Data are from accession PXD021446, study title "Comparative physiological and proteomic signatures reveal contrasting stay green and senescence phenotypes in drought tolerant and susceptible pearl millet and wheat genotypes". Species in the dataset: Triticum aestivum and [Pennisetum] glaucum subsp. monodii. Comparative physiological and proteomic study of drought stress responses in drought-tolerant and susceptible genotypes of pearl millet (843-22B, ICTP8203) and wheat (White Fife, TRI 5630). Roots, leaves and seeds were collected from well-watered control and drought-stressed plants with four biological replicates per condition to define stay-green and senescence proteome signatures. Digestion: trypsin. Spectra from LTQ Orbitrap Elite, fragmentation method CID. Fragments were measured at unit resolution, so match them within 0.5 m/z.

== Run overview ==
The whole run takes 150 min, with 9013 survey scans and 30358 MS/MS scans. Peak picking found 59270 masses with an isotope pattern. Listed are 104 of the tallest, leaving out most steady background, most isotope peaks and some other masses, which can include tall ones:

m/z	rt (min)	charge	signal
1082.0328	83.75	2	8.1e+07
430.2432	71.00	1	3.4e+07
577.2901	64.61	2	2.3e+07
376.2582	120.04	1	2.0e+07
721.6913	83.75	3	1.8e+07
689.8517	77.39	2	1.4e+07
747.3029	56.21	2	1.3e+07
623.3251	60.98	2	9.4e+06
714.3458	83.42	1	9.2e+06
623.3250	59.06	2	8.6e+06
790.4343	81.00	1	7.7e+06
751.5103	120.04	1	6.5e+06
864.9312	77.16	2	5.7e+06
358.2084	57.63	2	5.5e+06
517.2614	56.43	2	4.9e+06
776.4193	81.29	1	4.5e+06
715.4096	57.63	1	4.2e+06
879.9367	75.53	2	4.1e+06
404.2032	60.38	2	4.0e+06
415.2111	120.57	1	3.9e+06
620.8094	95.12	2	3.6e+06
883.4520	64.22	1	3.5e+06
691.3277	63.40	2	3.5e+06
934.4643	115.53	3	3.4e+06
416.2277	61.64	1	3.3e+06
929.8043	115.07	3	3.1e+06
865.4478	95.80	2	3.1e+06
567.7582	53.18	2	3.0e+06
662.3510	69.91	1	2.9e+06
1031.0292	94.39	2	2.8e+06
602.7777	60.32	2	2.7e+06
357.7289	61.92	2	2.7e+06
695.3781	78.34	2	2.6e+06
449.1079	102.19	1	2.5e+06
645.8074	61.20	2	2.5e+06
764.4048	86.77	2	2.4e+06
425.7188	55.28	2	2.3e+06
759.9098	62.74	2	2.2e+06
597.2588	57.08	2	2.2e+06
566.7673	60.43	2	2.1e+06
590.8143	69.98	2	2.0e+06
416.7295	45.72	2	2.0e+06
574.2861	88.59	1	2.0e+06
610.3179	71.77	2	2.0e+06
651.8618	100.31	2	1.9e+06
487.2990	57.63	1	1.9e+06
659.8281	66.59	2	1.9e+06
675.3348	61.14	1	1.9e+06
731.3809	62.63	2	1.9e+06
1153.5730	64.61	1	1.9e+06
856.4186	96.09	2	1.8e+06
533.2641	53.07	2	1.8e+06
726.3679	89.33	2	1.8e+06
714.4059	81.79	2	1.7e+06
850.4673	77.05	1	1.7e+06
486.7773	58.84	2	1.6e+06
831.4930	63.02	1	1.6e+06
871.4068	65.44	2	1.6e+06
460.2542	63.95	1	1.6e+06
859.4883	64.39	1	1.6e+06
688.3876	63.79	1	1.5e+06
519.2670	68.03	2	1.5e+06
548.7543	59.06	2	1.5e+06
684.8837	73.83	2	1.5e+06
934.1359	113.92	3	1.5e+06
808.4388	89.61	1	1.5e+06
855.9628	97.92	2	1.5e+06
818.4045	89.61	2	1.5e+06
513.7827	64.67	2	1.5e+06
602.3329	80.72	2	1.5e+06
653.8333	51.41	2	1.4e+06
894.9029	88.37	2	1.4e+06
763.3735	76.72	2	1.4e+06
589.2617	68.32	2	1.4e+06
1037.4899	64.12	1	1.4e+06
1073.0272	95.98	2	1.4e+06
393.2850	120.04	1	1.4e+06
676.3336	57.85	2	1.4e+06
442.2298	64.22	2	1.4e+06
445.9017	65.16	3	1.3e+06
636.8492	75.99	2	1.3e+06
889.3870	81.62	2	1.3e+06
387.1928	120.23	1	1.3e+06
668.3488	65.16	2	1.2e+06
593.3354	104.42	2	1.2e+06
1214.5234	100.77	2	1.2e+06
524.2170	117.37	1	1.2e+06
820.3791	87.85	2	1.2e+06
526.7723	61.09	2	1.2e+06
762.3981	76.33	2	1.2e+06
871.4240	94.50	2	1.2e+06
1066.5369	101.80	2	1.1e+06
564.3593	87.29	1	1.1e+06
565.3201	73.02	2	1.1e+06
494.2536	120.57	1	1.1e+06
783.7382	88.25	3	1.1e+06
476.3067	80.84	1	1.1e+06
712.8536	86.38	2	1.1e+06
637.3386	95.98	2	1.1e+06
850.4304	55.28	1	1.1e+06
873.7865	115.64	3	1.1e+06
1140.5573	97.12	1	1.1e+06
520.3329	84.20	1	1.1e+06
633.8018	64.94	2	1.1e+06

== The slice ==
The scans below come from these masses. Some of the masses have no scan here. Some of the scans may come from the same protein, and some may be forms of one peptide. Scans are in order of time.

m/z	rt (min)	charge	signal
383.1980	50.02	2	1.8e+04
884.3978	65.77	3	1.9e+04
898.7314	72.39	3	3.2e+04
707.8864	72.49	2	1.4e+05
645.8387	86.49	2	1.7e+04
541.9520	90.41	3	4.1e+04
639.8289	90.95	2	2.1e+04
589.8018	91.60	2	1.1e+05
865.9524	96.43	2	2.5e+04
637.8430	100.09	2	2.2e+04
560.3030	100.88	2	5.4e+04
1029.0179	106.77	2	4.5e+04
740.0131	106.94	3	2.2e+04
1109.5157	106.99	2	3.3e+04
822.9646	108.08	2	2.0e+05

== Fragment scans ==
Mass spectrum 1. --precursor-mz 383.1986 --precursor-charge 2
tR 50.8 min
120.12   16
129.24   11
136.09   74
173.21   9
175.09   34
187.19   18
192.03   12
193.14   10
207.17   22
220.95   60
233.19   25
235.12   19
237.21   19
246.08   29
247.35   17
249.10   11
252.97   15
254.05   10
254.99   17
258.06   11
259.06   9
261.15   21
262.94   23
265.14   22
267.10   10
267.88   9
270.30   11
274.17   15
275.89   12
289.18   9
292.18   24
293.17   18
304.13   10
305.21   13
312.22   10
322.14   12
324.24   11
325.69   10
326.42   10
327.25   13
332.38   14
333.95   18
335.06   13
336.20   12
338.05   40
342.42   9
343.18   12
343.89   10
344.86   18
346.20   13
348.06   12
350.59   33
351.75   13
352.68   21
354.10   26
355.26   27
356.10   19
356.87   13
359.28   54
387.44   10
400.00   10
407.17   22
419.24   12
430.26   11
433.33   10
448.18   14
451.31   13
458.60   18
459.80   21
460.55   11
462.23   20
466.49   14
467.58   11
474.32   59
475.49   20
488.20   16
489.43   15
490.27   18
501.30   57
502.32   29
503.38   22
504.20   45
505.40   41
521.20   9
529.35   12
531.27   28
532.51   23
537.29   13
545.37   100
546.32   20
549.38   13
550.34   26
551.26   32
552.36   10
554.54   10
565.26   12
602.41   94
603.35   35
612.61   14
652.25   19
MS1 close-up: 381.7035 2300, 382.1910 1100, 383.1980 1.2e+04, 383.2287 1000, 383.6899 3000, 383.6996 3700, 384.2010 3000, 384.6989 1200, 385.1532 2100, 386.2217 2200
Fragment annotation: 175.09 is y1 +R; 359.28 is y3 +IA; 474.32 is y4 +D; 545.37 is y5 +A; 602.41 is y6 +G; 292.18 is b3 +YGA; 407.17 is b4 +D; 274.17 is b3-18; 475.49 is y4+i; 546.32 is y5+i; 603.35 is y6+i
Top candidate: YGADIAR, 80%; or YGADLAR, 5%
I/L variants: identical fragment masses.

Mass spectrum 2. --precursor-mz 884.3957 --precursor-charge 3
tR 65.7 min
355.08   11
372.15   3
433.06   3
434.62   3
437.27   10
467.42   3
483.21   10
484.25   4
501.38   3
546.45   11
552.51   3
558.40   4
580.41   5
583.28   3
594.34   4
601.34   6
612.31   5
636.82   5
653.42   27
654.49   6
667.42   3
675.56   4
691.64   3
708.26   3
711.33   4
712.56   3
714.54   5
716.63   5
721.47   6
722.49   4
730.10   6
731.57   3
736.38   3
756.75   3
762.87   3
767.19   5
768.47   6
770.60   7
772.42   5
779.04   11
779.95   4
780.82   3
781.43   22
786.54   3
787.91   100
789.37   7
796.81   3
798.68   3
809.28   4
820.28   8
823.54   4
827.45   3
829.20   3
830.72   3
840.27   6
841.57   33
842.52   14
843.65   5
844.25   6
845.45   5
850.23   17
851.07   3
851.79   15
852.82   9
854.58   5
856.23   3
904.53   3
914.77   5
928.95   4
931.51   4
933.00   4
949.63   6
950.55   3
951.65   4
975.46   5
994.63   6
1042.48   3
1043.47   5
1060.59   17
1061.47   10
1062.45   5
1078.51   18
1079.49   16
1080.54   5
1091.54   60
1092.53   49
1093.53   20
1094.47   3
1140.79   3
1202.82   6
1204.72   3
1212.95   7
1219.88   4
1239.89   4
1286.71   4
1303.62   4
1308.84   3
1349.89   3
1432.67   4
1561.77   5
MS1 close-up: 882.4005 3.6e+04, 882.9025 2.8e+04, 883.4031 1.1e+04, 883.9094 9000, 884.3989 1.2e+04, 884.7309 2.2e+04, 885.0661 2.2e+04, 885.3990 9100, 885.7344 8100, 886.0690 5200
Fragment annotation: 437.27 is y3 +YVR; 653.42 is y5 +TD; 1091.54 is y9; 546.45 is y9^2; 851.79 is y14^2; 841.57 is y21^3; 786.54 is b7; 1078.51 is b9 +YE; 1303.62 is b11 +PQ; 1432.67 is b12 +E; 1060.59 is b9-18; 654.49 is y5+i; 1061.47 is b9-18+i; 1092.53 is y9+i
Top candidate: EVKQDGEYEPQEQPEPDTDYVR, 99%

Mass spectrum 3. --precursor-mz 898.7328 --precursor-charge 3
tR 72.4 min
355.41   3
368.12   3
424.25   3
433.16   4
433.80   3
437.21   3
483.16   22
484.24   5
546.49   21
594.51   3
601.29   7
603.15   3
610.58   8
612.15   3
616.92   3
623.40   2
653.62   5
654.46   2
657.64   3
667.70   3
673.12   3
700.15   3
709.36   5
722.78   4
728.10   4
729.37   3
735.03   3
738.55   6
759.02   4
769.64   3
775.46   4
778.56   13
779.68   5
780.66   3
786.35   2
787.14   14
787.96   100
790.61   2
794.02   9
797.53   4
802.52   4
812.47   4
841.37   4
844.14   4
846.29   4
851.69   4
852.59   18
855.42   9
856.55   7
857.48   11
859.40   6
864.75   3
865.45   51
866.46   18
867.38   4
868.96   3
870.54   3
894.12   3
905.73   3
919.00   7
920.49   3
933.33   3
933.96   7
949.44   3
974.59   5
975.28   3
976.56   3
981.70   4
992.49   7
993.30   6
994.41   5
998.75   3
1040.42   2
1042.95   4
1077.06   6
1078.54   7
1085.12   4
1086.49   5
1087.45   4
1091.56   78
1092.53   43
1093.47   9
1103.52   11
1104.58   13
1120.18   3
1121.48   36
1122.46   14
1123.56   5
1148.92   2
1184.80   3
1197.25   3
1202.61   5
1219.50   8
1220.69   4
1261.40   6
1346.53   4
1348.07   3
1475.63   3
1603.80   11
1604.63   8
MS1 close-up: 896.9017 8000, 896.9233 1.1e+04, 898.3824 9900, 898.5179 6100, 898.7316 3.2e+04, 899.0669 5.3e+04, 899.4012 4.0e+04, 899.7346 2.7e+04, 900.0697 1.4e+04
Against scan 2, the neutral mass is about 43.01 Da heavier. Shared peaks include that scan's y3, y9 and y9^2. Moved by the same mass: scan 2's b9 to 1121.48, b11 to 1346.53, b12 to 1475.63.
Fragment annotation: 437.21 is y3 +YVR; 865.45 is y7; 1091.56 is y9 +PE; 546.49 is y9^2; 1219.50 is y10 +Q; 610.58 is y10^2; 787.14 is y13^2 +PQE; 992.49 is b8; 1121.48 is b9 +E; 1346.53 is b11 +PQ; 1475.63 is b12 +E; 1603.80 is b13 +Q; 802.52 is b13^2; 778.56 is y13-18^2; 1103.52 is b9-18; 1104.58 is b9-17; 866.46 is y7+i; 1092.53 is y9+i; 1122.46 is b9+i; 1220.69 is y10+i; 1604.63 is b13+i
Top candidate: EVK[+43.0058]QDGEYEPQEQPEPDTDYVR, 50%; or [+43.0058]-EVKQDGEYEPQEQPEPDTDYVR, 35%
Too few site-determining ions to place the modification firmly.

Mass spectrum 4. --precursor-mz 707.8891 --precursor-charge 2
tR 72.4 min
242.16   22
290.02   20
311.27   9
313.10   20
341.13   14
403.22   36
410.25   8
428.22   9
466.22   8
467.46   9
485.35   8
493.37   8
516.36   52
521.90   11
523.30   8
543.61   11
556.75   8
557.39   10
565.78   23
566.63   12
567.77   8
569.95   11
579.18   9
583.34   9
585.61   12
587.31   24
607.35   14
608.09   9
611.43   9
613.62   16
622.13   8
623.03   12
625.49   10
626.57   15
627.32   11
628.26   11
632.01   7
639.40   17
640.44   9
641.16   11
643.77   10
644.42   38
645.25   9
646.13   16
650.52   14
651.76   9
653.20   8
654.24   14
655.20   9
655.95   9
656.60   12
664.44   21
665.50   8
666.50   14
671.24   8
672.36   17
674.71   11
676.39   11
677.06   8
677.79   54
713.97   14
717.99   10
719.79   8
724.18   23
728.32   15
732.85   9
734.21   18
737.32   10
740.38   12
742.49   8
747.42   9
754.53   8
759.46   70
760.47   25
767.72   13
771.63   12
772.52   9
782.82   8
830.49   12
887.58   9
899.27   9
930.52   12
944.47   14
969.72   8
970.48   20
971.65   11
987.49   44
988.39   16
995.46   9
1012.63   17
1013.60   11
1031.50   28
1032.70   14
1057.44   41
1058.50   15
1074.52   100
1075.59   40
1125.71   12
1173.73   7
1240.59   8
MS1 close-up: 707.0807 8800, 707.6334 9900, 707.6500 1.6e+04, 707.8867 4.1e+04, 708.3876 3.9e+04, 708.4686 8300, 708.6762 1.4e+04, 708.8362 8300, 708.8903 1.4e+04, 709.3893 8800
Fragment annotation: 290.02 is y2 +DR; 403.22 is y3 +I; 516.36 is y4 +I; 644.42 is y5 +Q; 759.46 is y6 +D; 930.52 is y7 +K[+43.0058]; 987.49 is y8 +G; 1074.52 is y9 +S; 1173.73 is y10 +V; 587.31 is y10^2; 672.36 is y12^2 +GL; 242.16 is b3 +AGL; 341.13 is b4 +V; 428.22 is b5 +S; 485.35 is b6 +G; 1012.63 is b10; 1125.71 is b11 +I; 1240.59 is b12 +D; 742.49 is y6-17; 970.48 is y8-17; 410.25 is b5-18; 639.40 is b7-17; 754.53 is b8-17; 640.44 is b7-17+i; 645.25 is y5+i; 760.47 is y6+i; 971.65 is y8-17+i; 988.39 is y8+i; 1013.60 is b10+i; 1075.59 is y9+i
Top candidate: AGLVSGK[+43.0058]DQIIDR, 90%

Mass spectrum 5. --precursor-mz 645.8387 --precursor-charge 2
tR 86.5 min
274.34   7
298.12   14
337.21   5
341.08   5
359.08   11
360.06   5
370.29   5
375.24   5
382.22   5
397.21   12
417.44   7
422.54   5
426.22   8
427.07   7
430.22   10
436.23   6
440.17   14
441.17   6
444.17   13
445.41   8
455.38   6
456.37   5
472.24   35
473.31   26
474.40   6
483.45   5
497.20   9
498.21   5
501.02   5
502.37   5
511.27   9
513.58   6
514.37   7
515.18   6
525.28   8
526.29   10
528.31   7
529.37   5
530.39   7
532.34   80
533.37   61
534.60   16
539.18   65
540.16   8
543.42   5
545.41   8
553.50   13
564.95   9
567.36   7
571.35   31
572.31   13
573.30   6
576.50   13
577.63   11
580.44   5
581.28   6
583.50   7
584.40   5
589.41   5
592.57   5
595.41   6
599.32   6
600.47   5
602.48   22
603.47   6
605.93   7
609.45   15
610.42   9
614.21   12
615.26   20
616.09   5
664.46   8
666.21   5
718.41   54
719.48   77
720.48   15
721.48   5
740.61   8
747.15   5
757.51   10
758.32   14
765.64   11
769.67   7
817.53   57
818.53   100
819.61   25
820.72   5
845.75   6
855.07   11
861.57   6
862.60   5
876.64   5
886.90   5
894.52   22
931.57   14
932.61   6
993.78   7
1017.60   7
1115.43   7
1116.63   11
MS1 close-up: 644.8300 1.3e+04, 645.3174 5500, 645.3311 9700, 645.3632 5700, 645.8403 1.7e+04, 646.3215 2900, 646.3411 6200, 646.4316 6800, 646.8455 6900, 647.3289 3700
Fragment annotation: 274.34 is y2 +VR; 430.22 is y4 +GV; 664.46 is y6 +SM[+15.9949]; 765.64 is y7 +T; 894.52 is y8 +E; 497.20 is y9^2 +V; 298.12 is b3 +[+42.0106]-AAL; 397.21 is b4 +V; 526.29 is b5 +E; 1017.60 is b10; 1116.63 is b11 +V; 609.45 is b6-18
Top candidate: [+42.0106]-AALVETSM[+15.9949]GVVR, 90%

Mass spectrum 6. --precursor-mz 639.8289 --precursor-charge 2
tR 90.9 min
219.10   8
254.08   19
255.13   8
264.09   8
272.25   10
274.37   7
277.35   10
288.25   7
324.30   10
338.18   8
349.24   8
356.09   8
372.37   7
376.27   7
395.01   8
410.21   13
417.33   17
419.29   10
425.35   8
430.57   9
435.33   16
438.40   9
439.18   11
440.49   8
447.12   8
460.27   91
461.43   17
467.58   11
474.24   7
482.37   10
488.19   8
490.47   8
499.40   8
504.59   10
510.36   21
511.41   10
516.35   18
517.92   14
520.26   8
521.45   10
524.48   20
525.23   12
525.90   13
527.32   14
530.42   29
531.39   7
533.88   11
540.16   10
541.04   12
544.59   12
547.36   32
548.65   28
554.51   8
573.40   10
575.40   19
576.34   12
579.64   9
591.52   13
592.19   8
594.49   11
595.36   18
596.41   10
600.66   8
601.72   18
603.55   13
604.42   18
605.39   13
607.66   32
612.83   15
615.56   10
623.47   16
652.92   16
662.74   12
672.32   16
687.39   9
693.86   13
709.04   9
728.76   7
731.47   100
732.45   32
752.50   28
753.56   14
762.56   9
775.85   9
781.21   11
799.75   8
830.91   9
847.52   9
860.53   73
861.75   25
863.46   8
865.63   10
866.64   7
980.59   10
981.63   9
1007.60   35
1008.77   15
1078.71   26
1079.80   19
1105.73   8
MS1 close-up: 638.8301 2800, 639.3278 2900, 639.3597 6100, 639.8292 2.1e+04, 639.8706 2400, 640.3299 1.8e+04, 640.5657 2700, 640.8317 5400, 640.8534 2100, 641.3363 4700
Fragment annotation: 274.37 is y2 +VR; 460.27 is y3 +W; 575.40 is y4 +D; 731.47 is y6 +VG; 860.53 is y7 +E; 1007.60 is y8 +F; 1078.71 is y9 +A; 272.25 is b3 +LSA; 419.29 is b4 +F; 461.43 is y3+i; 732.45 is y6+i; 1008.77 is y8+i; 1079.80 is y9+i
Top candidate: LSAFEVGDWVR, 95%

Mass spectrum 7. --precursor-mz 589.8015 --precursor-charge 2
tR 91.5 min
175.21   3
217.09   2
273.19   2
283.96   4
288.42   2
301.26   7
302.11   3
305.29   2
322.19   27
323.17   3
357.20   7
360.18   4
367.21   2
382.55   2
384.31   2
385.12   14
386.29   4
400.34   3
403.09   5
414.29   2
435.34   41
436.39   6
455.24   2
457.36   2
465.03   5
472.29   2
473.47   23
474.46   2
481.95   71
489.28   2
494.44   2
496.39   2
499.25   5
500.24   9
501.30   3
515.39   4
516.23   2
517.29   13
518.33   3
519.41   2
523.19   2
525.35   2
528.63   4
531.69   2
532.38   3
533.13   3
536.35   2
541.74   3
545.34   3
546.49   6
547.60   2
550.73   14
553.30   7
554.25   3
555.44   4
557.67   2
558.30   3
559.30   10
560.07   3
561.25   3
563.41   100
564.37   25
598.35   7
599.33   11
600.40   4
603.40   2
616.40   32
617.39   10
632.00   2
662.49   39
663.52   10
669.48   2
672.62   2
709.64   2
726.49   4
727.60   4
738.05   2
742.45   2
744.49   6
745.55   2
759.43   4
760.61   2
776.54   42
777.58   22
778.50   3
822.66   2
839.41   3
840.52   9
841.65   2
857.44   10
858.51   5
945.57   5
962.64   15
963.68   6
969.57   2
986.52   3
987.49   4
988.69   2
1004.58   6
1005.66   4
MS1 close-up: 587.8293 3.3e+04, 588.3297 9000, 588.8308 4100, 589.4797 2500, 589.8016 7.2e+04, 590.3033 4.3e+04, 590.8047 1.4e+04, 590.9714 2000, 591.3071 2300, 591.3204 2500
Fragment annotation: 175.21 is y1 +R; 322.19 is y2 +F; 435.34 is y3 +L; 563.41 is y4 +Q; 662.49 is y5 +V; 776.54 is y6 +N; 962.64 is y7 +W; 481.95 is y7^2; 532.38 is y8^2 +T; 517.29 is b4; 616.40 is b5 +V; 744.49 is b6 +Q; 857.44 is b7 +L; 1004.58 is b8 +F; 945.57 is y7-17; 385.12 is b3-18; 499.25 is b4-18; 500.24 is b4-17; 598.35 is b5-18; 599.33 is b5-17; 726.49 is b6-18; 839.41 is b7-18; 840.52 is b7-17; 986.52 is b8-18; 987.49 is b8-17; 386.29 is b3-18+i; 436.39 is y3+i; 501.30 is b4-17+i; 518.33 is b4+i; 564.37 is y4+i; 600.40 is b5-17+i; 617.39 is b5+i; 663.52 is y5+i; 745.55 is b6+i; 777.58 is y6+i; 841.65 is b7-17+i; 858.51 is b7+i; 963.68 is y7+i; 988.69 is b8-17+i; 1005.66 is b8+i
Top candidate: DTWNVQLFR, 99%

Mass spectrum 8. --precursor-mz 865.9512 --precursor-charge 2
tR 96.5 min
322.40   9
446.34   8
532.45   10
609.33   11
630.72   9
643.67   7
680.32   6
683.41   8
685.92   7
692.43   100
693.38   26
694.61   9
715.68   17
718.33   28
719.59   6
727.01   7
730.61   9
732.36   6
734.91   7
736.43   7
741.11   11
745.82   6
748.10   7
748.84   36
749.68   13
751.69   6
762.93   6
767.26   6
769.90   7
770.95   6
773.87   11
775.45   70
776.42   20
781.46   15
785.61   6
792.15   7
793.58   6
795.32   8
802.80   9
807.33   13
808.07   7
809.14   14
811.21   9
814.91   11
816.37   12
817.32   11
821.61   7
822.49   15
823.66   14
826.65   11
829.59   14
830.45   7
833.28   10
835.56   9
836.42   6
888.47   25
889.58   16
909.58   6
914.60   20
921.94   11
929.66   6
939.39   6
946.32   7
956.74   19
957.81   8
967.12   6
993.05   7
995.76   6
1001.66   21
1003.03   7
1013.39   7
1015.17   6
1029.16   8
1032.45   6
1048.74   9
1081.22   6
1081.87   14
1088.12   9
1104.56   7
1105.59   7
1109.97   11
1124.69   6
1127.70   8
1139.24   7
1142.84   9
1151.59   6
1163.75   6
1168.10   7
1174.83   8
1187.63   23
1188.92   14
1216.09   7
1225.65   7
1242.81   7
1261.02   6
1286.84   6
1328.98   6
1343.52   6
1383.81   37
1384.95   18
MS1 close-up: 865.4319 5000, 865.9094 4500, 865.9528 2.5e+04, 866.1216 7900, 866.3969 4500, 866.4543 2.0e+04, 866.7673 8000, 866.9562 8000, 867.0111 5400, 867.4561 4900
Fragment annotation: 532.45 is y4; 718.33 is y6 +GE; 775.45 is y7 +G; 888.47 is y8 +L; 1001.66 is y9 +L; 1187.63 is y11 +GE; 1286.84 is y12 +V; 1383.81 is y13 +P; 692.43 is y13^2; 748.84 is y14^2 +L; 730.61 is b7; 956.74 is b9 +LL; 995.76 is b10-18; 776.42 is y7+i; 889.58 is y8+i; 957.81 is b9+i; 1384.95 is y13+i
Top candidate: AYLPVGELLGGEEIDR, 99%

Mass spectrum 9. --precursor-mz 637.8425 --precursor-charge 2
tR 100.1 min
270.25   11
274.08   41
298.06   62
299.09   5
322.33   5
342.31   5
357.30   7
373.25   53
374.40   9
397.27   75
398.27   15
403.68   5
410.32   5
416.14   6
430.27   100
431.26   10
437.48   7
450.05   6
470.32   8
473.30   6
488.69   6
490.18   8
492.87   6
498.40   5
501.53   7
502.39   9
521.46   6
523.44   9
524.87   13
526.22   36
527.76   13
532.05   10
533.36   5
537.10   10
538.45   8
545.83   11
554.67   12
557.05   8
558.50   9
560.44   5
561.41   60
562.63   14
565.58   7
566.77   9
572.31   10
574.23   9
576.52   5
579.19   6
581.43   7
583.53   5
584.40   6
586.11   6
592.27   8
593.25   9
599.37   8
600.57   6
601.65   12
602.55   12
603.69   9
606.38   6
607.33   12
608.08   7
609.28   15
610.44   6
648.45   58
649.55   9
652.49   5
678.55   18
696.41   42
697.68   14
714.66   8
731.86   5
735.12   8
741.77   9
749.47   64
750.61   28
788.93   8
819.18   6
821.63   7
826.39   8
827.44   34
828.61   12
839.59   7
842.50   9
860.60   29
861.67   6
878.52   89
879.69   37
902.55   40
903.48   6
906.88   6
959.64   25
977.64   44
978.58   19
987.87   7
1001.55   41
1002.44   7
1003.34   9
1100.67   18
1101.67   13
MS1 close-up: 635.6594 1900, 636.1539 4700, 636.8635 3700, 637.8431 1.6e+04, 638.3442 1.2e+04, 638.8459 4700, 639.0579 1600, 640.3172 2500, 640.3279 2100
Against scan 5, the neutral mass is about 15.99 Da lighter. Shared peaks include that scan's b3, b4, b5, y2 and y4. Shifted by that mass: that scan's b10 to 1001.55, b11 to 1100.67, y6 to 648.45, y7 to 749.47, y8 to 878.52.
Fragment annotation: 274.08 is y2 +VR; 373.25 is y3 +V; 430.27 is y4 +G; 561.41 is y5 +M; 648.45 is y6 +S; 749.47 is y7 +T; 878.52 is y8 +E; 977.64 is y9 +V; 545.83 is y10^2 +L; 298.06 is b3 +[+42.0106]-AAL; 397.27 is b4 +V; 526.22 is b5 +E; 902.55 is b9; 1001.55 is b10 +V; 1100.67 is b11 +V; 959.64 is y9-18; 609.28 is b6-18; 696.41 is b7-18; 827.44 is b8-18; 270.25 is a3; 498.40 is a5; 374.40 is y3+i; 398.27 is b4+i; 431.26 is y4+i; 610.44 is b6-18+i; 649.55 is y6+i; 750.61 is y7+i; 828.61 is b8-18+i; 879.69 is y8+i; 903.48 is b9+i; 978.58 is y9+i; 1002.44 is b10+i; 1101.67 is b11+i
Top candidate: [+42.0106]-AALVETSMGVVR, 99%

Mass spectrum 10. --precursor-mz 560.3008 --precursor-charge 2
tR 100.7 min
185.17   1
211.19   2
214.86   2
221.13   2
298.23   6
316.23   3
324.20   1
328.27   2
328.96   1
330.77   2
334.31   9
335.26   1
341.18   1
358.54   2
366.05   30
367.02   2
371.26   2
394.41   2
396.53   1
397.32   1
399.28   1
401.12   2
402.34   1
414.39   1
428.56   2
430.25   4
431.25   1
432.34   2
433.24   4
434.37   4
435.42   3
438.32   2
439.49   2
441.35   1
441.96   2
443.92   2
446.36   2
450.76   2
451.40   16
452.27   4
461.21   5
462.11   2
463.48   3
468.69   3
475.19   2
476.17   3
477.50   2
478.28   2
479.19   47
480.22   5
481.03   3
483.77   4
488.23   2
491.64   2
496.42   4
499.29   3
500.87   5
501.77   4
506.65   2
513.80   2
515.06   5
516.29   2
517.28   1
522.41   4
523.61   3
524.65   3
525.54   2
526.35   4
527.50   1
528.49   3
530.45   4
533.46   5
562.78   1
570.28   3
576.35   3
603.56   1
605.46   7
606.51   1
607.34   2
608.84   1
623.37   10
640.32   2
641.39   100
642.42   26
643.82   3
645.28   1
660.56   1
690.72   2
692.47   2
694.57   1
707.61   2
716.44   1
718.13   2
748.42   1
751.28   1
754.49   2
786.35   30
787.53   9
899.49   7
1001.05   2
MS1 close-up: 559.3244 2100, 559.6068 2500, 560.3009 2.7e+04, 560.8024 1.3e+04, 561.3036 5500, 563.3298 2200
Fragment annotation: 221.13 is y2 +TT; 334.31 is y3 +L; 641.39 is y6 +PPI; 366.05 is b3 +SDY; 479.19 is b4 +L; 576.35 is b5 +P; 786.35 is b7 +PI; 316.23 is y3-18; 526.35 is y5-18; 623.37 is y6-18; 461.21 is b4-18; 367.02 is b3+i; 462.11 is b4-18+i; 480.22 is b4+i; 527.50 is y5-18+i; 642.42 is y6+i; 787.53 is b7+i
Top candidate: SDYLPPILTT, 99%

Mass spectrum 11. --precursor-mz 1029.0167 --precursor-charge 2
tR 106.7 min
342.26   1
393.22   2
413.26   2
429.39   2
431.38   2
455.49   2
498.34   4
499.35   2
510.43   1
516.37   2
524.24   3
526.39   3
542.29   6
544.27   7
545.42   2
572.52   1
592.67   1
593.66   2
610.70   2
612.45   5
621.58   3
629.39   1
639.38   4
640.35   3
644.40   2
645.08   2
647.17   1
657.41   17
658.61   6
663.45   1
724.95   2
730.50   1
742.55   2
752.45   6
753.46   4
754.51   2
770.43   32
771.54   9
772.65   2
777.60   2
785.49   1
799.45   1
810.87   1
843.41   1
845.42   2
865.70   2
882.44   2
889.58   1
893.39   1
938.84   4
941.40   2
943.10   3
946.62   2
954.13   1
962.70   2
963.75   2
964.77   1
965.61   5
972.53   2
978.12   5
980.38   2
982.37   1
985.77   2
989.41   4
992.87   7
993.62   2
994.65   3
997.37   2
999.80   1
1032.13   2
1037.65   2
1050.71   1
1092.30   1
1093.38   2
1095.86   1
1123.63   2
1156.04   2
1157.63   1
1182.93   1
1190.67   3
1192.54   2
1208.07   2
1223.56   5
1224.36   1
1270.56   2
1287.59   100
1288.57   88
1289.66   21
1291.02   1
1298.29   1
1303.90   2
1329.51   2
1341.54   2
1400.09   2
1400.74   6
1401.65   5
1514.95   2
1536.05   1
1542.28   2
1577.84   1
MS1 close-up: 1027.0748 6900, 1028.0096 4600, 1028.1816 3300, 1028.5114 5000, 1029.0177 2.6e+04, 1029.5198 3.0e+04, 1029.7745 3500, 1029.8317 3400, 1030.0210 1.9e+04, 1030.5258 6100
Fragment annotation: 1093.38 is y9; 1190.67 is y10 +P; 1287.59 is y11 +P; 1400.74 is y12 +I; 544.27 is b5; 657.41 is b6 +I; 770.43 is b7 +I; 498.34 is y4-18; 989.41 is y8-17; 526.39 is b5-18; 639.38 is b6-18; 752.45 is b7-18; 742.55 is a7; 545.42 is b5+i; 771.54 is b7+i; 1288.57 is y11+i; 1401.65 is y12+i
Top candidate: DLSDIIIPPSPVM[+15.9949]FPEDR, 90%

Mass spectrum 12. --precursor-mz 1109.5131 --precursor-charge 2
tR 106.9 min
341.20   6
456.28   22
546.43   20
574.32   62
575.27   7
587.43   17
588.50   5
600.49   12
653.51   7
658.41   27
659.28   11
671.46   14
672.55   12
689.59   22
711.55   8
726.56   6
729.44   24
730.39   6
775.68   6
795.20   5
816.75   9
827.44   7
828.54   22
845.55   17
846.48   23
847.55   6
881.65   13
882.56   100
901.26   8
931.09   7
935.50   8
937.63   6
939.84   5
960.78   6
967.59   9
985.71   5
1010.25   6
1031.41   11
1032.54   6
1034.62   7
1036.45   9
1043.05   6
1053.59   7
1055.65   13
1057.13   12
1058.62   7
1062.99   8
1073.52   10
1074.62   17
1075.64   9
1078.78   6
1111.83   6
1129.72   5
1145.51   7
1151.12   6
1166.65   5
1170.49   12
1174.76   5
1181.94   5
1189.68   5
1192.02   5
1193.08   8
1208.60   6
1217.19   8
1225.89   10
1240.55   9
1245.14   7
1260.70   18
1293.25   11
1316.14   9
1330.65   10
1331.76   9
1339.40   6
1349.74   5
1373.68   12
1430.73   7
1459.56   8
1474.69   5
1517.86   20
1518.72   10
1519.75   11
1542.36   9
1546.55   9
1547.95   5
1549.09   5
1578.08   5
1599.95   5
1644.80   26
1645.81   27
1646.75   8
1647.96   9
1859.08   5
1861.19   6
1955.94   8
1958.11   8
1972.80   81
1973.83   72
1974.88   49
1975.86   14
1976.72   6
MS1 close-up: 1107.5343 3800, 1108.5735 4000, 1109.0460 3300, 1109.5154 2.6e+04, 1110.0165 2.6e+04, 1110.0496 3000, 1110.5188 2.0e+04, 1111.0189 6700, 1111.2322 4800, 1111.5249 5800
Fragment annotation: 574.32 is y6; 689.59 is y7 +D; 845.55 is y8 +R; 546.43 is y10^2 +MD; 816.75 is y16^2; 341.20 is b3 +[+42.0106]-ANI; 456.28 is b4 +D; 587.43 is b5 +M; 658.41 is b6 +A; 729.44 is b7 +A; 828.54 is b8 +V; 1373.68 is b13; 1644.80 is b15 +RD; 1972.80 is b19; 671.46 is y7-18; 827.44 is y8-18; 1073.52 is y10-18; 1074.62 is y10-17; 1189.68 is y11-17; 1260.70 is y12-17; 711.55 is b7-18; 1955.94 is b19-17; 575.27 is y6+i; 588.50 is b5+i; 659.28 is b6+i; 730.39 is b7+i; 1075.64 is y10-17+i; 1645.81 is b15+i; 1973.83 is b19+i
Top candidate: [+42.0106]-ANIDMAAVLADMDRDAAADAR, 99%

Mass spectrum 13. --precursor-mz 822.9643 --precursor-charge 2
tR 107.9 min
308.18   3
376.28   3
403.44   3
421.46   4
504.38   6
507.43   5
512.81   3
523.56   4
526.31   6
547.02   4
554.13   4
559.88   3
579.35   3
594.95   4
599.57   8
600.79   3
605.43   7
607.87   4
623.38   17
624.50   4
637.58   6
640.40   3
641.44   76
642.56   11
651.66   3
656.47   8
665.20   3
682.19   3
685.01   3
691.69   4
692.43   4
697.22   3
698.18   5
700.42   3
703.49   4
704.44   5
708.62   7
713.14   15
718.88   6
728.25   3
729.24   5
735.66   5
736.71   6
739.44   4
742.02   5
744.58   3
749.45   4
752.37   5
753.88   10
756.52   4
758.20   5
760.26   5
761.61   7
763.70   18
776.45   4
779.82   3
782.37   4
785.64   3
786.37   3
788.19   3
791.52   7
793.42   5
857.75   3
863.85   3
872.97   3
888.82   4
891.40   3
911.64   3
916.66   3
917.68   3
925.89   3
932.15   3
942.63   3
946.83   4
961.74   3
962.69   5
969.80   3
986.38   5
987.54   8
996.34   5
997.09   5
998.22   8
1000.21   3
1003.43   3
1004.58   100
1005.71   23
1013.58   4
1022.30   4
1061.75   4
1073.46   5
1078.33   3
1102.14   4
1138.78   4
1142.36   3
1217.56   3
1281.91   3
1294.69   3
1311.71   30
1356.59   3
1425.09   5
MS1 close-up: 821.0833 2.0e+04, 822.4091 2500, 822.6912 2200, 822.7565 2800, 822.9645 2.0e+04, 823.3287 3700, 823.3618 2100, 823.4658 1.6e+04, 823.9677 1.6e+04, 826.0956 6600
Compared with scan 10, this peptide measures about 525.33 Da heavier. Recurring here: that scan's y6. Moved by the same mass: that scan's b3 to 891.40 (b8 here), b4 to 1004.58 (b9 here), b7 to 1311.71 (b12 here).
Fragment annotation: 641.44 is y6; 917.68 is y8 +YL; 891.40 is b8; 1004.58 is b9 +L; 1311.71 is b12 +PPI; 713.14 is b13^2 +L; 763.70 is b14^2 +T; 623.38 is y6-18; 987.54 is b9-17; 1294.69 is b12-17; 642.56 is y6+i; 1005.71 is b9+i
Top candidate: [+43.0058]-ILGAKSDYLPPILTT, 50%; or ILGAK[+43.0058]SDYLPPILTT, 35%
Too few site-determining ions to place the modification firmly.

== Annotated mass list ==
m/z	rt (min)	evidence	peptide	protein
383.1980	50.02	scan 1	YGADIAR (I or L uncertain)	RING-type E3 ubiquitin transferase (A0A3B5Y1M2)
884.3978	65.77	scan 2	EVKQDGEYEPQEQPEPDTDYVR	Phospholipase D (A0A9R1JT54)
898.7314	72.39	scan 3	EVK[+43.0058]QDGEYEPQEQPEPDTDYVR (site uncertain)	Phospholipase D (A0A9R1JT54)
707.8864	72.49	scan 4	AGLVSGK[+43.0058]DQIIDR	Phospholipase D (A0A9R1JT54)
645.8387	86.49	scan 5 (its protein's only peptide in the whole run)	[+42.0106]-AALVETSM[+15.9949]GVVR	ABC transporter domain-containing protein (A0A3B6UB31) (rests on one peptide)
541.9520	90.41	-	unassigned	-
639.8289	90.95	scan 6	LSAFEVGDWVR	RING-type E3 ubiquitin transferase (A0A3B5Y1M2)
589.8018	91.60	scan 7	DTWNVQLFR	Phospholipase D (A0A9R1JT54)
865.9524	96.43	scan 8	AYLPVGELLGGEEIDR	a variant or close relative of Phospholipase D (A0A9R1JT54)
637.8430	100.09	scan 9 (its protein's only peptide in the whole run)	[+42.0106]-AALVETSMGVVR	ABC transporter domain-containing protein (A0A3B6UB31) (rests on one peptide)
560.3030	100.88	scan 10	SDYLPPILTT	Phospholipase D (A0A9R1JT54)
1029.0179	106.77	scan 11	DLSDIIIPPSPVM[+15.9949]FPEDR	Phospholipase D (A0A9R1JT54)
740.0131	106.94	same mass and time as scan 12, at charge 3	[+42.0106]-ANIDMAAVLADMDRDAAADAR	Pyruvate kinase (A0A3B6CIR4)
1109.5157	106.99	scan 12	[+42.0106]-ANIDMAAVLADMDRDAAADAR	Pyruvate kinase (A0A3B6CIR4)
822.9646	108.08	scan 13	[+43.0058]-ILGAKSDYLPPILTT (site uncertain)	Phospholipase D (A0A9R1JT54)

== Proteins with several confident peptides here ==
- Scans 1 and 6: 2 peptides of RING-type E3 ubiquitin transferase (LOC123054457, A0A3B5Y1M2, Triticum aestivum). These scans cover residues 247-253 and 1235-1245 of its 1632 residues.
- Scans 2, 3, 4, 7, 8, 10, 11 and 13: 7 peptides of Phospholipase D (LOC123069109, A0A9R1JT54, Triticum aestivum) or of its close relatives.